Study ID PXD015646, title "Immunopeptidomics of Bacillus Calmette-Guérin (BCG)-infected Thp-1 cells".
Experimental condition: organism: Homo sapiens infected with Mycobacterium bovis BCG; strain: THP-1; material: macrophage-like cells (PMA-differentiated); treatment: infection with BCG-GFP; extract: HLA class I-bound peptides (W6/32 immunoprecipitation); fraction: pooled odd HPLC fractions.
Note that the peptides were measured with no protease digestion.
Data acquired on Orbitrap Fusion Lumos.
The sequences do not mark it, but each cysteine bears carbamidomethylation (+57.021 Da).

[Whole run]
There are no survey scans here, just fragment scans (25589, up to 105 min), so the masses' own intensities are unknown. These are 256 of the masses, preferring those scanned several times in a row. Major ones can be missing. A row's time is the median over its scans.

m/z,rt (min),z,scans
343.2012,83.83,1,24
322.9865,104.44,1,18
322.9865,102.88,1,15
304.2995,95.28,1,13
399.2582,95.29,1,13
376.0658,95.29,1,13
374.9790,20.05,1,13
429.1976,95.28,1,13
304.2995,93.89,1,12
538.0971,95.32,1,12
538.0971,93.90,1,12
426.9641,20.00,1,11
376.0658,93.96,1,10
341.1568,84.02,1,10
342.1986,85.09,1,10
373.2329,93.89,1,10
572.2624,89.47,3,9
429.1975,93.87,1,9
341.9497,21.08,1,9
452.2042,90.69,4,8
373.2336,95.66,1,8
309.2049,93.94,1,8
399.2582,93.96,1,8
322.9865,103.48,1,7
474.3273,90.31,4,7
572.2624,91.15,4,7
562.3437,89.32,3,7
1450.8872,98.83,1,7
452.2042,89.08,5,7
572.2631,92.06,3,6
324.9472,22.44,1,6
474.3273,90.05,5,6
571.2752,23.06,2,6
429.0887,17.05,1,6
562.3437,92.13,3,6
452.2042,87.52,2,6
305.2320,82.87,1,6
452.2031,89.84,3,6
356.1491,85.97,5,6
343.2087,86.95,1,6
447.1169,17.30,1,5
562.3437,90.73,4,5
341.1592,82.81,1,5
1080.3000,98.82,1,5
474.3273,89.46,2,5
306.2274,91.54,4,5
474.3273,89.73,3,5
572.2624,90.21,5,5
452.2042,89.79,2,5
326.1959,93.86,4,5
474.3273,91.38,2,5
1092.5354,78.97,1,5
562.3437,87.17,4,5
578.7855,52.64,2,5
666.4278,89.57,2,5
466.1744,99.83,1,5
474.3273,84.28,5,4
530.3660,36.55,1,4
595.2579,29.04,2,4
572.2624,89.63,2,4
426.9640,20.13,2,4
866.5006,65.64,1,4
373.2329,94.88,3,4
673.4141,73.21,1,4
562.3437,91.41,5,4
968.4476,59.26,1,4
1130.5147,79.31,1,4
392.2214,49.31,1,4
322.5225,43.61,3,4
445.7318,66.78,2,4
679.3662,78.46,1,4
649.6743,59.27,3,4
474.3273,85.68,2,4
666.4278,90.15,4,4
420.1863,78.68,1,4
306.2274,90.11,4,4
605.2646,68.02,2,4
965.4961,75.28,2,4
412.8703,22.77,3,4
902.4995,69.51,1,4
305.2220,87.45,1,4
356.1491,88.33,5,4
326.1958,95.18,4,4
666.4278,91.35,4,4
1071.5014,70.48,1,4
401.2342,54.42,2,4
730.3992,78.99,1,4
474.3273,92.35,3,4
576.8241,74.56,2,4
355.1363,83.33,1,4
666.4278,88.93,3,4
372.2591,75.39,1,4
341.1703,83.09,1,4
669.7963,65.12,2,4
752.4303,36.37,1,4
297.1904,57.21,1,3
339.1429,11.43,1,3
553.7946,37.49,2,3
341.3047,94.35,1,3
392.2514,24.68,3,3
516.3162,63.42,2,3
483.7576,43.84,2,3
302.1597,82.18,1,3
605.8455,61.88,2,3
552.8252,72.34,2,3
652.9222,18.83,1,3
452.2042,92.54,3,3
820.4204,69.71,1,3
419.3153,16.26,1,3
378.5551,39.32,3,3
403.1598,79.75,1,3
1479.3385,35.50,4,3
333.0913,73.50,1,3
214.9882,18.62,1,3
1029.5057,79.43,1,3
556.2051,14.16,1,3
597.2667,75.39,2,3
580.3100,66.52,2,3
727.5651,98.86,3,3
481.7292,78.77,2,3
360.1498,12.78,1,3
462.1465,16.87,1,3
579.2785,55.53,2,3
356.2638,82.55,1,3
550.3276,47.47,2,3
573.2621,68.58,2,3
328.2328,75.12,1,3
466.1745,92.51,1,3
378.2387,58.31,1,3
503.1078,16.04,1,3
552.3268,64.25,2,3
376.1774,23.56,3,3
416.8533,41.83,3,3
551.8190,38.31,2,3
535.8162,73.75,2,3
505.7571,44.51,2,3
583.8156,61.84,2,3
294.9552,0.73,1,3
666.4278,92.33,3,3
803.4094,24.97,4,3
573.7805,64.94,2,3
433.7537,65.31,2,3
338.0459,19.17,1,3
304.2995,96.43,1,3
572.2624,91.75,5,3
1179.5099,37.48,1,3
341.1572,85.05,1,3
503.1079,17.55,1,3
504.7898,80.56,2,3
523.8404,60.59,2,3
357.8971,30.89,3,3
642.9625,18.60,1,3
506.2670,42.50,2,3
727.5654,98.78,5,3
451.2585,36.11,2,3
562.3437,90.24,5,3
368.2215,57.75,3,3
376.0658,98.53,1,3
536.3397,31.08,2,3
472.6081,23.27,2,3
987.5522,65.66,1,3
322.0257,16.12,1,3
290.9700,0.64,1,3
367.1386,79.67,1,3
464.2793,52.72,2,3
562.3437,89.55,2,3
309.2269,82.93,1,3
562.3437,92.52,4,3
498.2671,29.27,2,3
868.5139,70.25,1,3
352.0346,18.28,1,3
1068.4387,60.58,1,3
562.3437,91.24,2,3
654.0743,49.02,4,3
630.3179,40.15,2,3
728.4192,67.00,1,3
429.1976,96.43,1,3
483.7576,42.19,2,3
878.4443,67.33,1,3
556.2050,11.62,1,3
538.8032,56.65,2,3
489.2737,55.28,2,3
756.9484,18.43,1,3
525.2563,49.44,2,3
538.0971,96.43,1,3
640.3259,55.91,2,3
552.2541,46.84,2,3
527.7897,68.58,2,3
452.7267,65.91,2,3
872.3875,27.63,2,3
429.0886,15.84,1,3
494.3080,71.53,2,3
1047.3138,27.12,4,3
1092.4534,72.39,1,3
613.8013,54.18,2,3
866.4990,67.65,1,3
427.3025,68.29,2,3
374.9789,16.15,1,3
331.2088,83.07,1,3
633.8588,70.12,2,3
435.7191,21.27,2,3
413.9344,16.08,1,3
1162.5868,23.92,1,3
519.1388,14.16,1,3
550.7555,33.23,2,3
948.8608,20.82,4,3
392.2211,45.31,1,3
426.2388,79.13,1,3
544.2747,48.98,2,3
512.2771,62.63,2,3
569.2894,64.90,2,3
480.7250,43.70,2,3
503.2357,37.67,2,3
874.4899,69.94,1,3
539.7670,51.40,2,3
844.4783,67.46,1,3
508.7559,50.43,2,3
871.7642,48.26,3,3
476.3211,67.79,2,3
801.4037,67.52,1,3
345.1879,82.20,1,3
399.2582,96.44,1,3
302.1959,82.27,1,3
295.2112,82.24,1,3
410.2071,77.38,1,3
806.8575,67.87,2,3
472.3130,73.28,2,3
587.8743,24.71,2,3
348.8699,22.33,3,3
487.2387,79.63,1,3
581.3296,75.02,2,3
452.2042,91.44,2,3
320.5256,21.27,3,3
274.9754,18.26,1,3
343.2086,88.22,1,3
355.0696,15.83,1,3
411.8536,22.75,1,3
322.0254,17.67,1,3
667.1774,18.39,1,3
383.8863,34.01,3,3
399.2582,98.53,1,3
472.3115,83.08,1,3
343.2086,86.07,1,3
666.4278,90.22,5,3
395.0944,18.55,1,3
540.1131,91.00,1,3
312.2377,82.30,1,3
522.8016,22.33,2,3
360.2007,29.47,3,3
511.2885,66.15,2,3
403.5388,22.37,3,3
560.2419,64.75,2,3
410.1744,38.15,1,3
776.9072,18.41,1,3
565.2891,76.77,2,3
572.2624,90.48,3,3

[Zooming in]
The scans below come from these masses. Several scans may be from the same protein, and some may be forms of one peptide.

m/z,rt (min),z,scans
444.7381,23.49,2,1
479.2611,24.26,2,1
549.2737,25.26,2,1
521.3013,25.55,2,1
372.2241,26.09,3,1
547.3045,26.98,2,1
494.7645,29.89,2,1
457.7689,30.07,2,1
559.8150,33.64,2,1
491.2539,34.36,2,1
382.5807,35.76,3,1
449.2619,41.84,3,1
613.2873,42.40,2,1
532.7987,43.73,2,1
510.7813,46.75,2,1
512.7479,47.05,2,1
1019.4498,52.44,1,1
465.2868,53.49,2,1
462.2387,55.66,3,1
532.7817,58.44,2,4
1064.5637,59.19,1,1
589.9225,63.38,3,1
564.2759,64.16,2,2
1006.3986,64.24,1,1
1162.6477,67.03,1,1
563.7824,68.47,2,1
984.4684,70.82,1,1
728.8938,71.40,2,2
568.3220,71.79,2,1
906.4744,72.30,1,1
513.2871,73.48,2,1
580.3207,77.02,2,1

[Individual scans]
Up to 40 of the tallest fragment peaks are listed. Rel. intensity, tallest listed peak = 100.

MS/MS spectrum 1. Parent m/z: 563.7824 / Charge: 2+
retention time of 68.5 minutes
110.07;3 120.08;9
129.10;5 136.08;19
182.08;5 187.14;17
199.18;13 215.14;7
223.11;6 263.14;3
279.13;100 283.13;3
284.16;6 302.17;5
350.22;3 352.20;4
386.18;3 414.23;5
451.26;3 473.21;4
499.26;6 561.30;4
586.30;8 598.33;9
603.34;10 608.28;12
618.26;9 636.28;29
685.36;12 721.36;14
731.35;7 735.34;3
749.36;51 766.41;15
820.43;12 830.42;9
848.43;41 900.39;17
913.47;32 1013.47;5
Sequences that fit:
#1 YSFTHIVPY [probable]
Protein: Actin-related protein 6 (ACTR6, Q9GZN1, Homo sapiens)
Peaks accounted for:
immonium H 110.07
immonium F 120.08
immonium Y 136.08
y1 182.08
a2 223.11
y2 279.13
internal HIV 350.22
internal THI 352.20
internal FTH 386.18
internal THIV 451.26
internal SFTH 473.21
internal FTHI 499.26
a5 608.28
b5-H2O 618.26
b5 636.28
a6 721.36
b6-H2O 731.35
b6 749.36
a7 820.43
b7-H2O 830.42
b7 848.43

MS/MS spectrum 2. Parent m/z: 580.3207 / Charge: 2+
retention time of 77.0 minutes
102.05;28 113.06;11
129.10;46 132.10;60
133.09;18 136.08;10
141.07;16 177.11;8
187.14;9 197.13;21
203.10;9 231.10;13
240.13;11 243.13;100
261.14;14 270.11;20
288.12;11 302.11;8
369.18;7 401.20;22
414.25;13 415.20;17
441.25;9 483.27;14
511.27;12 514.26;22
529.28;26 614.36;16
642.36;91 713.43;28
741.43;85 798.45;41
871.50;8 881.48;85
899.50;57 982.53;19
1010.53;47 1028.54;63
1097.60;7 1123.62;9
Sequences that fit:
#1 KVWDIVGTEL [secure]
Protein: E3 ubiquitin-protein ligase TRAF7 (TRAF7, Q6Q0C0, Homo sapiens)
Peaks accounted for:
immonium E 102.05
y1 132.10
internal TE-CO 203.10
internal TE 231.10
y2-H2O 243.13
y2 261.14
internal GTE-H2O 270.11
internal GTE 288.12
internal WD 302.11
y4-H2O 401.20
b3 414.25
internal WDI 415.20
b8-H2O++ 441.25
b4-H2O 511.27
internal VWDI 514.26
b4 529.28
a5 614.36
b5 642.36
a6 713.43
b6 741.43
b7 798.45
a8 871.50
b8-H2O 881.48
b8 899.50
b9-H2O 1010.53
b9 1028.54

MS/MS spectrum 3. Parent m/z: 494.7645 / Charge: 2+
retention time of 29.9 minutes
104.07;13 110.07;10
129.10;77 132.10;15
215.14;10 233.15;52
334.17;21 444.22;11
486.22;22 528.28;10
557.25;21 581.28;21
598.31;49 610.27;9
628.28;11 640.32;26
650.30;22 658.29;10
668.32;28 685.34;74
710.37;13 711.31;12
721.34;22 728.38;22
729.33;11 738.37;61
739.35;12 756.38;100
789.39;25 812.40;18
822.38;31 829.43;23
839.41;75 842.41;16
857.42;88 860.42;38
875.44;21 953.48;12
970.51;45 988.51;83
Sequences that fit:
#1 KAFNHSATL [secure]
Protein: Zinc finger protein 93 (ZNF93, P35789, Homo sapiens)
Peaks accounted for:
immonium H 110.07
y1 132.10
y2-H2O 215.14
y2 233.15
b6-H2O++ 334.17
b4-NH3 444.22
y5 528.28
b5-NH3 581.28
b5 598.31
b6-NH3 668.32
b6 685.34
a7 728.38
b7-H2O 738.37
b7-NH3 739.35
b7 756.38
y7 789.39
a8 829.43
b8-H2O 839.41
y8-H2O 842.41
b8 857.42
y8 860.42
precursor 988.51

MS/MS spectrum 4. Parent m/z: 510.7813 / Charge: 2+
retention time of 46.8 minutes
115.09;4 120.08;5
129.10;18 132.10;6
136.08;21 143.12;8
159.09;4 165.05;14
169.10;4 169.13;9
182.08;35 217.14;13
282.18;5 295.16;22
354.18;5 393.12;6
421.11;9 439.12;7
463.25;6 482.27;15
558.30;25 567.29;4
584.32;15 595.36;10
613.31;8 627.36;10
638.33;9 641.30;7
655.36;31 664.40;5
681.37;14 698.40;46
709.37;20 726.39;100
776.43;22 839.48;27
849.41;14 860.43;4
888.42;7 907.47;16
Sequences that fit:
#1 IMKANPALY [secure]
Protein: Pre-mRNA-processing-splicing factor 8 (PRPF8, Q6P2Q9, Homo sapiens)
Peaks accounted for:
immonium Y 136.08
internal PA 169.10
y1 182.08
a2 217.14
internal PAL 282.18
y2 295.16
internal ANPA 354.18
y4 463.25
b5 558.30
a6 627.36
b6-NH3 638.33
b6 655.36
a7 698.40
b7-NH3 709.37
b7 726.39
y7 776.43
b8 839.48
y8 907.47

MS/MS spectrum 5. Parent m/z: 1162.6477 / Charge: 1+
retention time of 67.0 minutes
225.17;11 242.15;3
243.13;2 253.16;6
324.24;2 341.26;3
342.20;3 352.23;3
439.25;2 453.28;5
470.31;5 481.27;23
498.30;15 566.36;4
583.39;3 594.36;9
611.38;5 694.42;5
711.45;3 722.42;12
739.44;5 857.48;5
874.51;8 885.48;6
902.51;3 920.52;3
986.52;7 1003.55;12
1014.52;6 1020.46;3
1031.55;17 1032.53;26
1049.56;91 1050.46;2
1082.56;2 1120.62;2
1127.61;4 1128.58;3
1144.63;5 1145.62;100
Sequences that fit: unassigned

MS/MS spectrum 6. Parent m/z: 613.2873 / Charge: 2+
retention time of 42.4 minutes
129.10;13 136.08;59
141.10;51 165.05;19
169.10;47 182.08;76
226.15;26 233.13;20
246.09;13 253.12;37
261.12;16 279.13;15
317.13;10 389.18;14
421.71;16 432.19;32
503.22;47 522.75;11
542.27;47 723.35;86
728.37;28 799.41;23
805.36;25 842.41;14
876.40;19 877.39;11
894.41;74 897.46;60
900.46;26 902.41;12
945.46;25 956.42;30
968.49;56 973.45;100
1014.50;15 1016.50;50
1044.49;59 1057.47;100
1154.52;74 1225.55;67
Sequences that fit:
#1 APYGNPKNMAY [secure]
Protein: Protein FAM168A (FAM168A, Q92567, Homo sapiens)
Peaks accounted for:
immonium Y 136.08
a2 141.10
b2 169.10
y1 182.08
internal PK 226.15
internal PY-CO 233.13
internal NM 246.09
y2 253.12
internal PY 261.12
internal NMA 317.13
b4 389.18
b8++ 421.71
internal PYGN 432.19
b5 503.22
b10++ 522.75
internal PKNMA 542.27
y6 723.35
b7 728.37
b8 842.41
y8 894.41
a9 945.46
b9-NH3 956.42
b9 973.45
a10 1016.50
b10 1044.49
y9 1057.47
y10 1154.52

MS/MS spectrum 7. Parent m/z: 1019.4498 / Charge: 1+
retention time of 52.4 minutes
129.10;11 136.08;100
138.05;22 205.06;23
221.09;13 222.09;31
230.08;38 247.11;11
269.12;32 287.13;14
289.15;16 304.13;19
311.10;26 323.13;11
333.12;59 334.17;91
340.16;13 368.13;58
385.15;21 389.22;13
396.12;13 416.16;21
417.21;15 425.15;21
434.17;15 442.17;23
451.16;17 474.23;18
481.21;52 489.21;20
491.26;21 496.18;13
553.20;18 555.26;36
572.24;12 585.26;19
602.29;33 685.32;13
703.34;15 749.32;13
Sequences that fit:
#1 IGYM[Oxidation]GQTAY [probable]
Protein: Probable ATP-dependent RNA helicase DDX17 (DDX17, Q92841, Homo sapiens)
Peaks accounted for:
immonium Y 136.08
internal GQT-H2O 269.12
internal GQT 287.13
internal M[Oxidation]GQ 333.12
b3 334.17
internal GYM[Oxidation] 368.13
b4-CH4SO 417.21
internal GYM[Oxidation]G 425.15
internal M[Oxidation]GQT 434.17
b5-CH4SO 474.23
b4 481.21
internal YM[Oxidation]GQ 496.18
b6-CH4SO 602.29
b7-CH4SO 703.34
b7-H2O 749.32

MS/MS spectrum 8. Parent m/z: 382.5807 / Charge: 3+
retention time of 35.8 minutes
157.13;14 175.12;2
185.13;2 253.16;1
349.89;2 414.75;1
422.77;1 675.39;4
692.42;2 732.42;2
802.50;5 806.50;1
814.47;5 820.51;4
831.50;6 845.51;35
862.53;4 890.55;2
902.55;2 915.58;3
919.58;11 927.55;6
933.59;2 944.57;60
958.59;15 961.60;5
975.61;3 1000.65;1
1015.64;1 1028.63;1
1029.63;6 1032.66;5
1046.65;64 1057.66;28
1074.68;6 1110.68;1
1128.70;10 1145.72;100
Sequences that fit:
#1 AILRYVRRV [secure]
Protein: Large proline-rich protein BAG6 (BAG6, P46379, Homo sapiens)
Peaks accounted for:
a2 157.13
b2 185.13
y5-NH3 675.39
y5 692.42
y7-NH3 944.57
y7 961.60
y8-NH3 1057.66
y8 1074.68
precursor 1145.72

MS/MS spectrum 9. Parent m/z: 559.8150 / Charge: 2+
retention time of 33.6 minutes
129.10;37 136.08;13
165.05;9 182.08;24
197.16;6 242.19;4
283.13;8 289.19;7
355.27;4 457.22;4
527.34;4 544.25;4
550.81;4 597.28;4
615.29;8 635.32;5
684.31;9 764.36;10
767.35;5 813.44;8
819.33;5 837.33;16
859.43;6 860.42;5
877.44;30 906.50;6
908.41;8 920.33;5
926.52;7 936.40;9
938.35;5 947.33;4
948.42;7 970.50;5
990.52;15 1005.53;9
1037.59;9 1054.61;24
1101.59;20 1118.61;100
Sequences that fit:
#1 KLLENM[Oxidation]NKL [secure]
Protein: Biogenesis of lysosome-related organelles complex 1 subunit 2 (BLOC1S2, Q6QNY1, Homo sapiens)
Peaks accounted for:
b2 242.19
b3 355.27
precursor-H2O++ 550.81
y5 635.32
y6 764.36
y7-CH4SO 813.44
b7 859.43
y7 877.44
y8-CH4SO 926.52
b8-NH3 970.50
y8 990.52

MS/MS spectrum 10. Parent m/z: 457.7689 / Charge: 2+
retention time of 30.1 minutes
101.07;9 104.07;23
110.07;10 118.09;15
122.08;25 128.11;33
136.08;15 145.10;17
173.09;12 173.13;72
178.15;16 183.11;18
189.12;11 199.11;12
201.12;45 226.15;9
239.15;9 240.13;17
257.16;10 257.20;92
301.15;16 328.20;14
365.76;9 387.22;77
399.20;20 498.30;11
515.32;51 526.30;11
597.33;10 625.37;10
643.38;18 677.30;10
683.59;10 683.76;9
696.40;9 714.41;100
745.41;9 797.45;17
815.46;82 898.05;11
Sequences that fit:
#1 VTAQKPTAV [secure]
Protein: DNA damage-binding protein 1 (DDB1, Q16531, Homo sapiens)
Peaks accounted for:
immonium Q 101.07
y1 118.09
internal TA-CO 145.10
internal TA 173.09
a2 173.13
b2-H2O 183.11
y2 189.12
internal PT 199.11
b2 201.12
internal KP 226.15
internal QK 257.16
internal TAQ 301.15
internal AQK 328.20
y4 387.22
y5-NH3 498.30
y5 515.32
b6 625.37
y6 643.38
y7-H2O 696.40
y7 714.41
b8 797.45
y8 815.46

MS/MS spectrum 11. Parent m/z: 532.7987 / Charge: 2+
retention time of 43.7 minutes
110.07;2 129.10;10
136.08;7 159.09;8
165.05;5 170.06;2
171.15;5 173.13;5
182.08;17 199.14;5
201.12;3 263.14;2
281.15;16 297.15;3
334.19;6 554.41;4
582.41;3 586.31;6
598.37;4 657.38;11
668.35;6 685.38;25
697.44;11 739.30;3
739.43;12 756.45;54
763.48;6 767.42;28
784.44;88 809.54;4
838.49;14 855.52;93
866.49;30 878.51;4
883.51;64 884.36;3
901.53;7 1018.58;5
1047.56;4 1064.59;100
Sequences that fit:
#1 WDRKVVVY [secure]
Protein: Tudor domain-containing protein 7 (TDRD7, Q8NHU6, Homo sapiens)
Peaks accounted for:
immonium Y 136.08
immonium W 159.09
internal VV-CO 171.15
y1 182.08
internal VV 199.14
y2-H2O 263.14
y2 281.15
b5-H2O++ 334.19
b4 586.31
a5 657.38
b5-NH3 668.35
b5 685.38
a6 756.45
y6 763.48
b6-NH3 767.42
b6 784.44
a7 855.52
b7-NH3 866.49
y7 878.51
b7 883.51
precursor 1064.59

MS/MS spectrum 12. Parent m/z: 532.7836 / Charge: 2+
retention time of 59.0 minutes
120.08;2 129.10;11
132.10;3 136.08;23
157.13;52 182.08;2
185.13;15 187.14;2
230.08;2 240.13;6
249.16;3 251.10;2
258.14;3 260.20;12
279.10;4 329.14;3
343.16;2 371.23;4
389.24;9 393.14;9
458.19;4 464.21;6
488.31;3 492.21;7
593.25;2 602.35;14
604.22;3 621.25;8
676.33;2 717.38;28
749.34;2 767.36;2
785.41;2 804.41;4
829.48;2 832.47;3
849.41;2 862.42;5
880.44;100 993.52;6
Sequences that fit:
#1 ALYDNVEKL [secure]
Protein: Asparagine synthetase [glutamine-hydrolyzing] (ASNS, P08243, Homo sapiens)
Peaks accounted for:
y1 132.10
immonium Y 136.08
a2 157.13
b2 185.13
internal DN 230.08
internal EK-H2O 240.13
internal YD-CO 251.10
internal EK 258.14
y2 260.20
internal YD 279.10
internal DNV 329.14
internal NVE 343.16
y3-H2O 371.23
y3 389.24
internal YDN 393.14
internal DNVE 458.19
y4 488.31
internal YDNV 492.21
y5 602.35
b6 676.33
y6 717.38
y7-H2O 862.42
y7 880.44
y8 993.52

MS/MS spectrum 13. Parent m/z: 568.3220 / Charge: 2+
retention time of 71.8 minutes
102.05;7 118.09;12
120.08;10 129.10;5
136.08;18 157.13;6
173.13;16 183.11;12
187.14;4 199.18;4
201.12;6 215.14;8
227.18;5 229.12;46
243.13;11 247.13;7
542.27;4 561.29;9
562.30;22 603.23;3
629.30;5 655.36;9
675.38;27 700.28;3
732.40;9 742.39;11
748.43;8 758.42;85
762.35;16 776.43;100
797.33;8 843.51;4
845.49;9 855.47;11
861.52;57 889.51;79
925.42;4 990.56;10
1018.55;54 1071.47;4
Sequences that fit:
#1 RLYEITIEV [probable]
Protein: Nuclear pore membrane glycoprotein 210 (NUP210, Q8TEM1, Homo sapiens)
Peaks accounted for:
immonium E 102.05
y1 118.09
immonium Y 136.08
internal IT-CO 187.14
internal IT 215.14
y2-H2O 229.12
internal EI 243.13
y2 247.13
b4 562.30
b5 675.38
a6 748.43
b6-H2O 758.42
b6 776.43
a7 861.52
b7 889.51
a8 990.56
b8 1018.55

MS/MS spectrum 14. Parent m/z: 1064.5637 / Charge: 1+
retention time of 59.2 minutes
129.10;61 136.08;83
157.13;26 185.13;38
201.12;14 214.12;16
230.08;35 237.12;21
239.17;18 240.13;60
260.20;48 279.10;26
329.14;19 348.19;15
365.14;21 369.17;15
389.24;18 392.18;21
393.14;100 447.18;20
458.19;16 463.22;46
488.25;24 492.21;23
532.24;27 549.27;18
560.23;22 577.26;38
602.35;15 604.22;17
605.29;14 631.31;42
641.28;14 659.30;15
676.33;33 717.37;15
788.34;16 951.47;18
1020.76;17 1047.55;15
Same neutral mass as scan 12, at another charge and at about the same time. Shared peaks include that scan's b2, b6, y2, y3, y5 and y6.
Sequences that fit:
#1 ALYDNVEKL [secure]
Protein: Asparagine synthetase [glutamine-hydrolyzing] (ASNS, P08243, Homo sapiens)
Peaks accounted for:
immonium Y 136.08
a2 157.13
b2 185.13
y2 260.20
internal DNV 329.14
b3 348.19
y3 389.24
internal LYD 392.18
internal YDN 393.14
internal DNVE 458.19
b4 463.22
internal YDNV 492.21
a5 549.27
b5-NH3 560.23
b5 577.26
y5 602.35
b6-NH3 659.30
b6 676.33
y6 717.37
b7-NH3 788.34

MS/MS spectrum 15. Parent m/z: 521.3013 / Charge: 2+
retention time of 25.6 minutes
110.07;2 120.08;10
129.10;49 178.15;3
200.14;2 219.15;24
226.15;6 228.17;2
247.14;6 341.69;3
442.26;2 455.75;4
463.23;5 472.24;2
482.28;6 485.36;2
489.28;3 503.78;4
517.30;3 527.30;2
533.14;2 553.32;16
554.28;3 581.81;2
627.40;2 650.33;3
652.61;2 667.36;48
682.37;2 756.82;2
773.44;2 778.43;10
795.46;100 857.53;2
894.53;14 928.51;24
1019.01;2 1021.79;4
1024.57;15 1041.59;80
Sequences that fit:
#1 FVKNAGRHL [secure]
Protein: LIM and senescent cell antigen-like-containing domain protein 1 (LIMS1, P48059, Homo sapiens) (or a close relative)
Peaks accounted for:
immonium H 110.07
immonium F 120.08
a2 219.15
internal VK 228.17
b2 247.14
b8++ 455.75
y4 482.28
b4 489.28
y5 553.32
y6-NH3 650.33
y6 667.36
b7 773.44
y7-NH3 778.43
y7 795.46
y8 894.53
precursor 1041.59

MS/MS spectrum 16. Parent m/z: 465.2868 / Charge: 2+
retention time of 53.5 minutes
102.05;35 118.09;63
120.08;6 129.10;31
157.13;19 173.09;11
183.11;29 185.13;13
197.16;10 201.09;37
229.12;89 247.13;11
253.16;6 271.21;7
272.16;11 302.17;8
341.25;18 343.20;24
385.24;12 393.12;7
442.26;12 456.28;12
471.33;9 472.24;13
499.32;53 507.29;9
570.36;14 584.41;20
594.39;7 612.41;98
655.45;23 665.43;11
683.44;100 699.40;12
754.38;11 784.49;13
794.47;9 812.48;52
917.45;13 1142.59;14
Sequences that fit:
#1 KVISALAEV [secure]
Protein: Kinesin-like protein KIF1B (KIF1B, O60333, Homo sapiens)
Peaks accounted for:
immonium E 102.05
y1 118.09
internal AL-CO 157.13
internal AE-CO 173.09
internal AL 185.13
internal AE 201.09
y2-H2O 229.12
y2 247.13
internal ISA 272.16
b3 341.25
internal SALA 343.20
internal ISAL 385.24
precursor-H2O++ 456.28
a5 471.33
b5 499.32
a6 584.41
b6-H2O 594.39
b6 612.41
a7 655.45
b7-H2O 665.43
b7 683.44
a8 784.49
b8-H2O 794.47
b8 812.48

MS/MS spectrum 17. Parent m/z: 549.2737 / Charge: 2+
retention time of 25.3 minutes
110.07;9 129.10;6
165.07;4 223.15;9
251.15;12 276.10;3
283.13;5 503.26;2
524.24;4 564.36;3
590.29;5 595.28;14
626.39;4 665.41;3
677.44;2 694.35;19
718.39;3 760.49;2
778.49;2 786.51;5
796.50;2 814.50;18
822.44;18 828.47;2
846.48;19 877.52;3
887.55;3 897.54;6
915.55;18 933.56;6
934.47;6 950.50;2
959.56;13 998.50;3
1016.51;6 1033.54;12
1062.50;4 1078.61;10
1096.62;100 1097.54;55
Sequences that fit:
#1 M[Oxidation]QKVAGERY [probable]
Protein: ETS translocation variant 5 (ETV5, P41161, Homo sapiens) (or a close relative)
Peaks accounted for:
b2 276.10
b4 503.26
y4 524.24
y5 595.28
y6 694.35
y7 822.44
y8 950.50
precursor 1097.54
Likely also present: HLKKHGLTY (2+), giving b2 251.15, y2 283.13, y5 590.29, y6 718.39, b7 814.50, y7 846.48, b8 915.55, y8 959.56

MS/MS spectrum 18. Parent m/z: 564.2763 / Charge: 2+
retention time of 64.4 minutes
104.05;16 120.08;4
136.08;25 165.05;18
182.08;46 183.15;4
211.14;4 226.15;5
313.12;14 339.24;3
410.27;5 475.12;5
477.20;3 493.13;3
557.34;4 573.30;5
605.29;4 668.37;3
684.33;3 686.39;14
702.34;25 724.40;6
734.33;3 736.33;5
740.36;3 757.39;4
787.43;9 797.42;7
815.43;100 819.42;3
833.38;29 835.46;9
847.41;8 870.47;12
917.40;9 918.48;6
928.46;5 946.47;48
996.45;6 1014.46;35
Sequences that fit:
#1 LPKAFEEMY [secure]
Protein: Tudor domain-containing protein 7 (TDRD7, Q8NHU6, Homo sapiens)
Peaks accounted for:
immonium M 104.05
immonium F 120.08
immonium Y 136.08
y1 182.08
a2 183.15
b2 211.14
internal PK 226.15
y2 313.12
b3 339.24
b4 410.27
internal AFEE 477.20
b5 557.34
internal PKAFE 573.30
b6-H2O 668.37
b6 686.39
internal PKAFEE 702.34
a7 787.43
b7-H2O 797.42
b7 815.43
y7 917.40
a8 918.48
b8-H2O 928.46
b8 946.47
y8-H2O 996.45
y8 1014.46

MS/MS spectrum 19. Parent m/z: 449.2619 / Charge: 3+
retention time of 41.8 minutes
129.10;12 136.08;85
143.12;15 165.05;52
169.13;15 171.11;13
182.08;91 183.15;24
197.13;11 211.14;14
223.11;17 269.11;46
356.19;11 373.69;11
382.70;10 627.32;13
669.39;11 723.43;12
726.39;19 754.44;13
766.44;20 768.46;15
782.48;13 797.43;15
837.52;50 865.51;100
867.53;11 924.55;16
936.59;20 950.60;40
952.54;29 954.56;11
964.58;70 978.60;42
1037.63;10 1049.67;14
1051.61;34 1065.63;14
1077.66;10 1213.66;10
Sequences that fit:
#1 IPIKKSDPVVSY [probable]
Protein: Elongation factor 2 (EEF2, P13639, Homo sapiens)
Peaks accounted for:
immonium Y 136.08
y1 182.08
a2 183.15
b2 211.14
y2 269.11
internal PIKKSD 669.39
b7 782.48
a9 950.60
b9 978.60
a10 1049.67
b10 1077.66

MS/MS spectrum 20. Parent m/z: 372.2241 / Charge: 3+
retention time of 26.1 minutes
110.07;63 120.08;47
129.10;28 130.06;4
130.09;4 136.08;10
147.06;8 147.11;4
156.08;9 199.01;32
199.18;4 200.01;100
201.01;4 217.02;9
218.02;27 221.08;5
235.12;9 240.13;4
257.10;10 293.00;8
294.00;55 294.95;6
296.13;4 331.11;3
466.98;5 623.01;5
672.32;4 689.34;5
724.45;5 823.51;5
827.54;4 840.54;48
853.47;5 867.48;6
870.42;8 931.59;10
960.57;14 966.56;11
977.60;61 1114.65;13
Sequences that fit:
#1 HPRVIRISH [probable]
Protein: Large proline-rich protein BAG6 (BAG6, P46379, Homo sapiens)
Peaks accounted for:
immonium H 110.07
y1 156.08
b2 235.12
y6 724.45
y8-NH3 960.57
y8 977.60
precursor 1114.65

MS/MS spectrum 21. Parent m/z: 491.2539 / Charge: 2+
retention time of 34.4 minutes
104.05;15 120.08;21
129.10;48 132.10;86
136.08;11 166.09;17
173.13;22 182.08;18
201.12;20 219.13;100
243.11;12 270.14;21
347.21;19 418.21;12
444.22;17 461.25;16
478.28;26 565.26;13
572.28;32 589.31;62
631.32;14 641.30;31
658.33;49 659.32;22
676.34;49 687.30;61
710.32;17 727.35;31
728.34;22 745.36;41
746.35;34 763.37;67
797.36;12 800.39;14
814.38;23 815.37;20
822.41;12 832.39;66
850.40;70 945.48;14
Sequences that fit:
#1 KAFNQSSSL [secure]
Protein: Zinc finger protein 93 (ZNF93, P35789, Homo sapiens) (or a close relative)
Peaks accounted for:
immonium F 120.08
y1 132.10
y2-H2O 201.12
y2 219.13
internal NQ 243.11
b3 347.21
b4-NH3 444.22
b4 461.25
b5-NH3 572.28
b5 589.31
b6-H2O 658.33
b6-NH3 659.32
b6 676.34
b7-H2O 745.36
b7 763.37
a8 822.41
b8-H2O 832.39
b8 850.40

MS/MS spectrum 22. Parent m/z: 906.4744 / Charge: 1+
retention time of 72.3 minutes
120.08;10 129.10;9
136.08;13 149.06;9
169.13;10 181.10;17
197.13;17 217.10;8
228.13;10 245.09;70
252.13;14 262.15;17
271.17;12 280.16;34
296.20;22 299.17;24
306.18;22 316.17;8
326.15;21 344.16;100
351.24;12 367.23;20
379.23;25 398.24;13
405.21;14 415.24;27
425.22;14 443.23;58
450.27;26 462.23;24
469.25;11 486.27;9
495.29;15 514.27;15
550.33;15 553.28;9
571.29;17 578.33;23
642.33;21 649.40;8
Sequences that fit:
#1 M[Oxidation]PVVAGAVF [secure]
Protein: Nuclear pore complex protein Nup205 (NUP205, Q92621, Homo sapiens)
Peaks accounted for:
immonium F 120.08
internal PV-CO 169.13
b2-CH4SO 181.10
internal PV 197.13
a2 217.10
internal VAG 228.13
b2 245.09
b3-CH4SO 280.16
internal PVV 296.20
internal VAGA 299.17
a3 316.17
b3 344.16
internal PVVA 367.23
b4-CH4SO 379.23
a4 415.24
b4-H2O 425.22
b4 443.23
b5-CH4SO 450.27
a5 486.27
internal PVVAGA 495.29
b5 514.27
b6-H2O 553.28
b6 571.29
b7-CH4SO 578.33
b7 642.33

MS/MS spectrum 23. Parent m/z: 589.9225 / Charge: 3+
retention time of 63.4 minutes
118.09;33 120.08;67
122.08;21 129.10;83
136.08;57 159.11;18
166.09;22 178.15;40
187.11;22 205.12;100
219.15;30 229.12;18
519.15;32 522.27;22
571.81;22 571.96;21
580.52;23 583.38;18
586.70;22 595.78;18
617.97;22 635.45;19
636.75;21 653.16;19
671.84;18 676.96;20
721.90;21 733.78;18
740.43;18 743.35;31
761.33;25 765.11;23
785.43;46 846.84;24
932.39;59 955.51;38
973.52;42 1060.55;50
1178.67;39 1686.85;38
Sequences that fit: unknown

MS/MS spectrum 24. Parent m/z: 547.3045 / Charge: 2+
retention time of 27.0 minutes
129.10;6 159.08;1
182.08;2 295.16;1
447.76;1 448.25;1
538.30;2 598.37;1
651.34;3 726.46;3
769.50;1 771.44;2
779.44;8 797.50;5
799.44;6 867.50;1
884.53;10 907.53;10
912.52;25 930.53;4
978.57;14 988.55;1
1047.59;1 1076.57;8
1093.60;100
Sequences that fit:
#1 DAKKREALY [secure]
Protein: N-lysine methyltransferase KMT5A (KMT5A, Q9NQR1, Homo sapiens)
Peaks accounted for:
a2 159.08
y1 182.08
y2 295.16
b8-H2O++ 447.76
b8-NH3++ 448.25
precursor-H2O++ 538.30
y5 651.34
a7 771.44
y6 779.44
b7 799.44
a8 884.53
y7 907.53
b8 912.52
y8 978.57
precursor 1093.60

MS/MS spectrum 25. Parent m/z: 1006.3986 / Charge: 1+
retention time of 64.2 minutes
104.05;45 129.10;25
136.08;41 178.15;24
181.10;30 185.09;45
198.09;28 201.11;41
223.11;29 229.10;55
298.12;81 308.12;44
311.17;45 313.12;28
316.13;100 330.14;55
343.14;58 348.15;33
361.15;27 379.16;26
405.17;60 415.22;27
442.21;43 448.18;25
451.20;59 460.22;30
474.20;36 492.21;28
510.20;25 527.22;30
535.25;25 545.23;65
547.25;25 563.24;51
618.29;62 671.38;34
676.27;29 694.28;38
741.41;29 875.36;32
Sequences that fit:
#1 MPSYGSAMY [secure]
Protein: Transcription factor HIVEP3 (HIVEP3, Q5T1R4, Homo sapiens)
Peaks accounted for:
immonium M 104.05
immonium Y 136.08
a2 201.11
b2 229.10
internal SYG 308.12
y2 313.12
b3 316.13
internal PSY-H2O 330.14
internal PSY 348.15
internal YGSA 379.16
internal PSYG 405.17
internal PSYGS 492.21
y5-H2O 510.20
internal PSYGSA 563.24
b7-H2O 676.27
b7 694.28
y8 875.36

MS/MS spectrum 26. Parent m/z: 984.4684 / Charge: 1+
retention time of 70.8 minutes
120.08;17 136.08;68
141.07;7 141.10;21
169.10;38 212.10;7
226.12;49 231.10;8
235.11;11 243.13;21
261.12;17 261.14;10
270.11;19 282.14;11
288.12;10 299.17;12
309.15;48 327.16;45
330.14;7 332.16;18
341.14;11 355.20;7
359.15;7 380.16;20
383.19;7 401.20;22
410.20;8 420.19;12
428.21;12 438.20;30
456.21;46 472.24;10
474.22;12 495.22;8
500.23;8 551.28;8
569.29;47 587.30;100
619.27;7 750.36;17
Sequences that fit:
#1 FSYPAGTEL [secure]
Protein: Adhesion G protein-coupled receptor E2 (ADGRE2, Q9UHX3, Homo sapiens)
Peaks accounted for:
immonium F 120.08
immonium Y 136.08
internal PAG 226.12
b2 235.11
y2-H2O 243.13
y2 261.14
internal GTE-H2O 270.11
internal GTE 288.12
internal PAGT 327.16
internal YPA 332.16
internal AGTE 359.15
y4-H2O 401.20
internal PAGTE 456.21
y5-H2O 472.24
b4 495.22
y6-H2O 569.29
y6 587.30
y7 750.36

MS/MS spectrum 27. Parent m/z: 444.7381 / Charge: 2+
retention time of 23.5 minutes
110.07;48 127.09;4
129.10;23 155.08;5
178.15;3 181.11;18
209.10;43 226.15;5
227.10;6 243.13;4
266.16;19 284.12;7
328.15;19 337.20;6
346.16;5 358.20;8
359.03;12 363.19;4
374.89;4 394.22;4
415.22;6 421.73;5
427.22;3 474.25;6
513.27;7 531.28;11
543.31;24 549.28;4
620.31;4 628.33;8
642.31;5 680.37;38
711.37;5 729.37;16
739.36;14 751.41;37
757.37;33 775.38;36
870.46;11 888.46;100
Sequences that fit:
#1 HAHKGPEL [secure]
Protein: Uncharacterized protein SLC67A1-AS (SLC67A1-AS, Q8N1D0, Homo sapiens)
Peaks accounted for:
immonium H 110.07
internal GP-CO 127.09
internal GP 155.08
a2 181.11
b2 209.10
internal PE 227.10
y2-H2O 243.13
internal HK 266.16
internal GPE 284.12
b3-H2O 328.15
internal AHK 337.20
b3 346.16
y3 358.20
internal AHKG 394.22
y4 415.22
b4 474.25
b5-H2O 513.27
b5 531.28
y5 543.31
b6 628.33
y6 680.37
a7 729.37
b7-H2O 739.36
y7 751.41
b7 757.37
precursor 888.46

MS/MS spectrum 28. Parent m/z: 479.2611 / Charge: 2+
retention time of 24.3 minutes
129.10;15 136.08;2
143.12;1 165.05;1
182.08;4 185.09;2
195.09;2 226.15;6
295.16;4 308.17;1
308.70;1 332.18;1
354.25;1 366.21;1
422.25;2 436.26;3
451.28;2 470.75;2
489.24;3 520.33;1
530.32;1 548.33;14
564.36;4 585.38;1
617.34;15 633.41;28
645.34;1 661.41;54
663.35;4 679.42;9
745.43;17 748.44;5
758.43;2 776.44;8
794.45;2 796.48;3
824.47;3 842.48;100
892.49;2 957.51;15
Sequences that fit:
#1 DPKKGHIY [secure]
Protein: Complement C1q subcomponent subunit A (C1QA, P02745, Homo sapiens)
Peaks accounted for:
immonium Y 136.08
y1 182.08
a2 185.09
internal GH 195.09
internal PK 226.15
y2 295.16
internal GHI 308.17
b6++ 332.18
internal PKK 354.25
internal KGHI 436.26
internal KKGH 451.28
precursor-NH3++ 470.75
y4 489.24
internal PKKGH 548.33
y5 617.34
b6-H2O 645.34
internal PKKGHI 661.41
b6 663.35
y6 745.43
a7 748.44
b7-H2O 758.43
b7 776.44
y7 842.48
precursor 957.51

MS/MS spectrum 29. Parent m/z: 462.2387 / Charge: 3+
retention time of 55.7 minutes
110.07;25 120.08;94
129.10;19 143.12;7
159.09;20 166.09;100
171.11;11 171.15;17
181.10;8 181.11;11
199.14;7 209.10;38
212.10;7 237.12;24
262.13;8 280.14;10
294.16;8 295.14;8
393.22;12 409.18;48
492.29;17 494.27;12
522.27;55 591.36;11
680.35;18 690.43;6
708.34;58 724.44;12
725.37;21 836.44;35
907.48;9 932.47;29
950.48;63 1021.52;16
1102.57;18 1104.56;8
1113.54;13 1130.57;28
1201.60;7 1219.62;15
Sequences that fit:
#1 HAAELWKNPTAF [secure]
Protein: Ubiquitin-conjugating enzyme E2 C (UBE2C, O00762, Homo sapiens)
Peaks accounted for:
immonium H 110.07
immonium F 120.08
immonium W 159.09
y1 166.09
a2 181.11
b2 209.10
internal NP 212.10
y2 237.12
b3-H2O 262.13
b3 280.14
b4 409.18
a5 494.27
b5 522.27
a6 680.35
b6 708.34
b7 836.44
b8-H2O 932.47
b8 950.48
b10-H2O 1130.57
b11-H2O 1201.60
b11 1219.62

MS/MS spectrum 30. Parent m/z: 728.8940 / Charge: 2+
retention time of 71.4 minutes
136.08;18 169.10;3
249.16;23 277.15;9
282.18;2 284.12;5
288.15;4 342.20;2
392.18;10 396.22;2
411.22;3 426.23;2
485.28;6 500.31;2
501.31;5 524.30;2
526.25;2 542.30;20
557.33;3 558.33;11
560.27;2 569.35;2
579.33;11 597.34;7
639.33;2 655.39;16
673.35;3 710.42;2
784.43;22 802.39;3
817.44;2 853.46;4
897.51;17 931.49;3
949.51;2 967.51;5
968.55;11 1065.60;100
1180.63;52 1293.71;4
Sequences that fit: unidentified

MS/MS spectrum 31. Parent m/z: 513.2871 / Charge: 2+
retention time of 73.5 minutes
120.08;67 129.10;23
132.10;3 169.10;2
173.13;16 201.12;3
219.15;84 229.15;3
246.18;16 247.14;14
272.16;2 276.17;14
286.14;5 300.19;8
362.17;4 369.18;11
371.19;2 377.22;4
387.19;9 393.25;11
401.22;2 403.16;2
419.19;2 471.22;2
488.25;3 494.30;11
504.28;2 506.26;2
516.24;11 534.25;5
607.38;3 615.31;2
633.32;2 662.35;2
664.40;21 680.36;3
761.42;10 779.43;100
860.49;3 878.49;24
Sequences that fit:
#1 FVDGLTFKV [secure]
Protein: Helicase MOV-10 (MOV10, Q9HCE1, Homo sapiens)
Peaks accounted for:
immonium F 120.08
a2 219.15
y2-NH3 229.15
y2 246.18
b2 247.14
internal GLT 272.16
internal FK 276.17
internal DGL 286.14
b3 362.17
internal TFK 377.22
internal DGLT 387.19
y3 393.25
b4 419.19
y4 494.30
precursor-H2O++ 504.28
y5 607.38
b6-H2O 615.31
b6 633.32
y6 664.40
y7-H2O 761.42
y7 779.43
y8-H2O 860.49
y8 878.49

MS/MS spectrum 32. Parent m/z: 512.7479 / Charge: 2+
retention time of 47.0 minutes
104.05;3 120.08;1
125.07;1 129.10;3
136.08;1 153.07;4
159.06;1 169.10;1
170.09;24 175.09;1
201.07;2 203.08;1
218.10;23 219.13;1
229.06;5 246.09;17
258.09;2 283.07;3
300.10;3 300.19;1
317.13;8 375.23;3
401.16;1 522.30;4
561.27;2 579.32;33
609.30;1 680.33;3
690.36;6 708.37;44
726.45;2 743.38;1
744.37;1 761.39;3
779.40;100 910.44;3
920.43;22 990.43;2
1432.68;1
Sequences that fit:
#1 NMAEGFRTV [secure]
Protein: 2'-5'-oligoadenylate synthase 3 (OAS3, Q9Y6K5, Homo sapiens)
Peaks accounted for:
immonium M 104.05
immonium F 120.08
internal MA-CO 175.09
internal MA 203.08
a2 218.10
y2 219.13
b2-NH3 229.06
b2 246.09
b3-NH3 300.10
b3 317.13
y3 375.23
y4 522.30
y5 579.32
y6-H2O 690.36
y6 708.37
y7-H2O 761.39
y7 779.40
y8 910.44

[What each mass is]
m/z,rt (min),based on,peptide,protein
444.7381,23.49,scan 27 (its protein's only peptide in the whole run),HAHKGPEL,SLC67A1-AS (rests on one peptide)
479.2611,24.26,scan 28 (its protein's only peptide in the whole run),DPKKGHIY,C1QA (rests on one peptide)
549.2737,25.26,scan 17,M[Oxidation]QKVAGERY,ETV5 (or a close relative)
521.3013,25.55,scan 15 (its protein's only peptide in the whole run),FVKNAGRHL,LIMS1 (or a close relative) (rests on one peptide)
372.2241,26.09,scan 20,HPRVIRISH,BAG6
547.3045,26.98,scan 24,DAKKREALY,KMT5A
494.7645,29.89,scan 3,KAFNHSATL,ZNF93
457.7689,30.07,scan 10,VTAQKPTAV,DDB1
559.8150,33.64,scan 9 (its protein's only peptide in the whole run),KLLENM[Oxidation]NKL,BLOC1S2 (rests on one peptide)
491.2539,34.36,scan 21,KAFNQSSSL,ZNF93 (or a close relative)
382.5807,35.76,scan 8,AILRYVRRV,BAG6
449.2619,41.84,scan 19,IPIKKSDPVVSY,EEF2
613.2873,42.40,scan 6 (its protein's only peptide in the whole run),APYGNPKNMAY,FAM168A (rests on one peptide)
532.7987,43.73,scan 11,WDRKVVVY,TDRD7
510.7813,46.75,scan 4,IMKANPALY,PRPF8
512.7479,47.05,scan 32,NMAEGFRTV,OAS3
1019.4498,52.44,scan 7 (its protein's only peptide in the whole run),IGYM[Oxidation]GQTAY,DDX17 (rests on one peptide)
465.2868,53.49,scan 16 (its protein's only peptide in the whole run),KVISALAEV,KIF1B (rests on one peptide)
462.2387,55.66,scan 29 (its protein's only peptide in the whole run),HAAELWKNPTAF,UBE2C (rests on one peptide)
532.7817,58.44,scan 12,ALYDNVEKL,ASNS
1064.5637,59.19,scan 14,ALYDNVEKL,ASNS
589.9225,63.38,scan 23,unassigned,-
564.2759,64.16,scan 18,LPKAFEEMY,TDRD7
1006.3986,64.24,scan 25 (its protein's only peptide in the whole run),MPSYGSAMY,HIVEP3 (rests on one peptide)
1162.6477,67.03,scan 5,unassigned,-
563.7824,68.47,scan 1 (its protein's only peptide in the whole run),YSFTHIVPY,ACTR6 (rests on one peptide)
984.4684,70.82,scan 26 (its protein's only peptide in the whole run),FSYPAGTEL,ADGRE2 (rests on one peptide)
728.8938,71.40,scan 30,unassigned,-
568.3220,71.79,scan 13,RLYEITIEV,NUP210
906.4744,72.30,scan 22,M[Oxidation]PVVAGAVF,NUP205
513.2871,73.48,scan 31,FVDGLTFKV,MOV10
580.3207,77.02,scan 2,KVWDIVGTEL,TRAF7

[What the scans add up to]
- Scans 3 and 21: 2 peptides of Zinc finger protein 93 (ZNF93, P35789, Homo sapiens). These scans cover residues 460-468 and 572-580 of its 620 residues. 1 of the peptides could also come from a close relative.
- Scans 8 and 20: 2 peptides of Large proline-rich protein BAG6 (BAG6, P46379, Homo sapiens). These scans cover residues 440-448 and 935-943 of its 1132 residues.
- Scans 11 and 18: 2 peptides of Tudor domain-containing protein 7 (TDRD7, Q8NHU6, Homo sapiens). These scans cover residues 361-369 and 1063-1070 of its 1098 residues.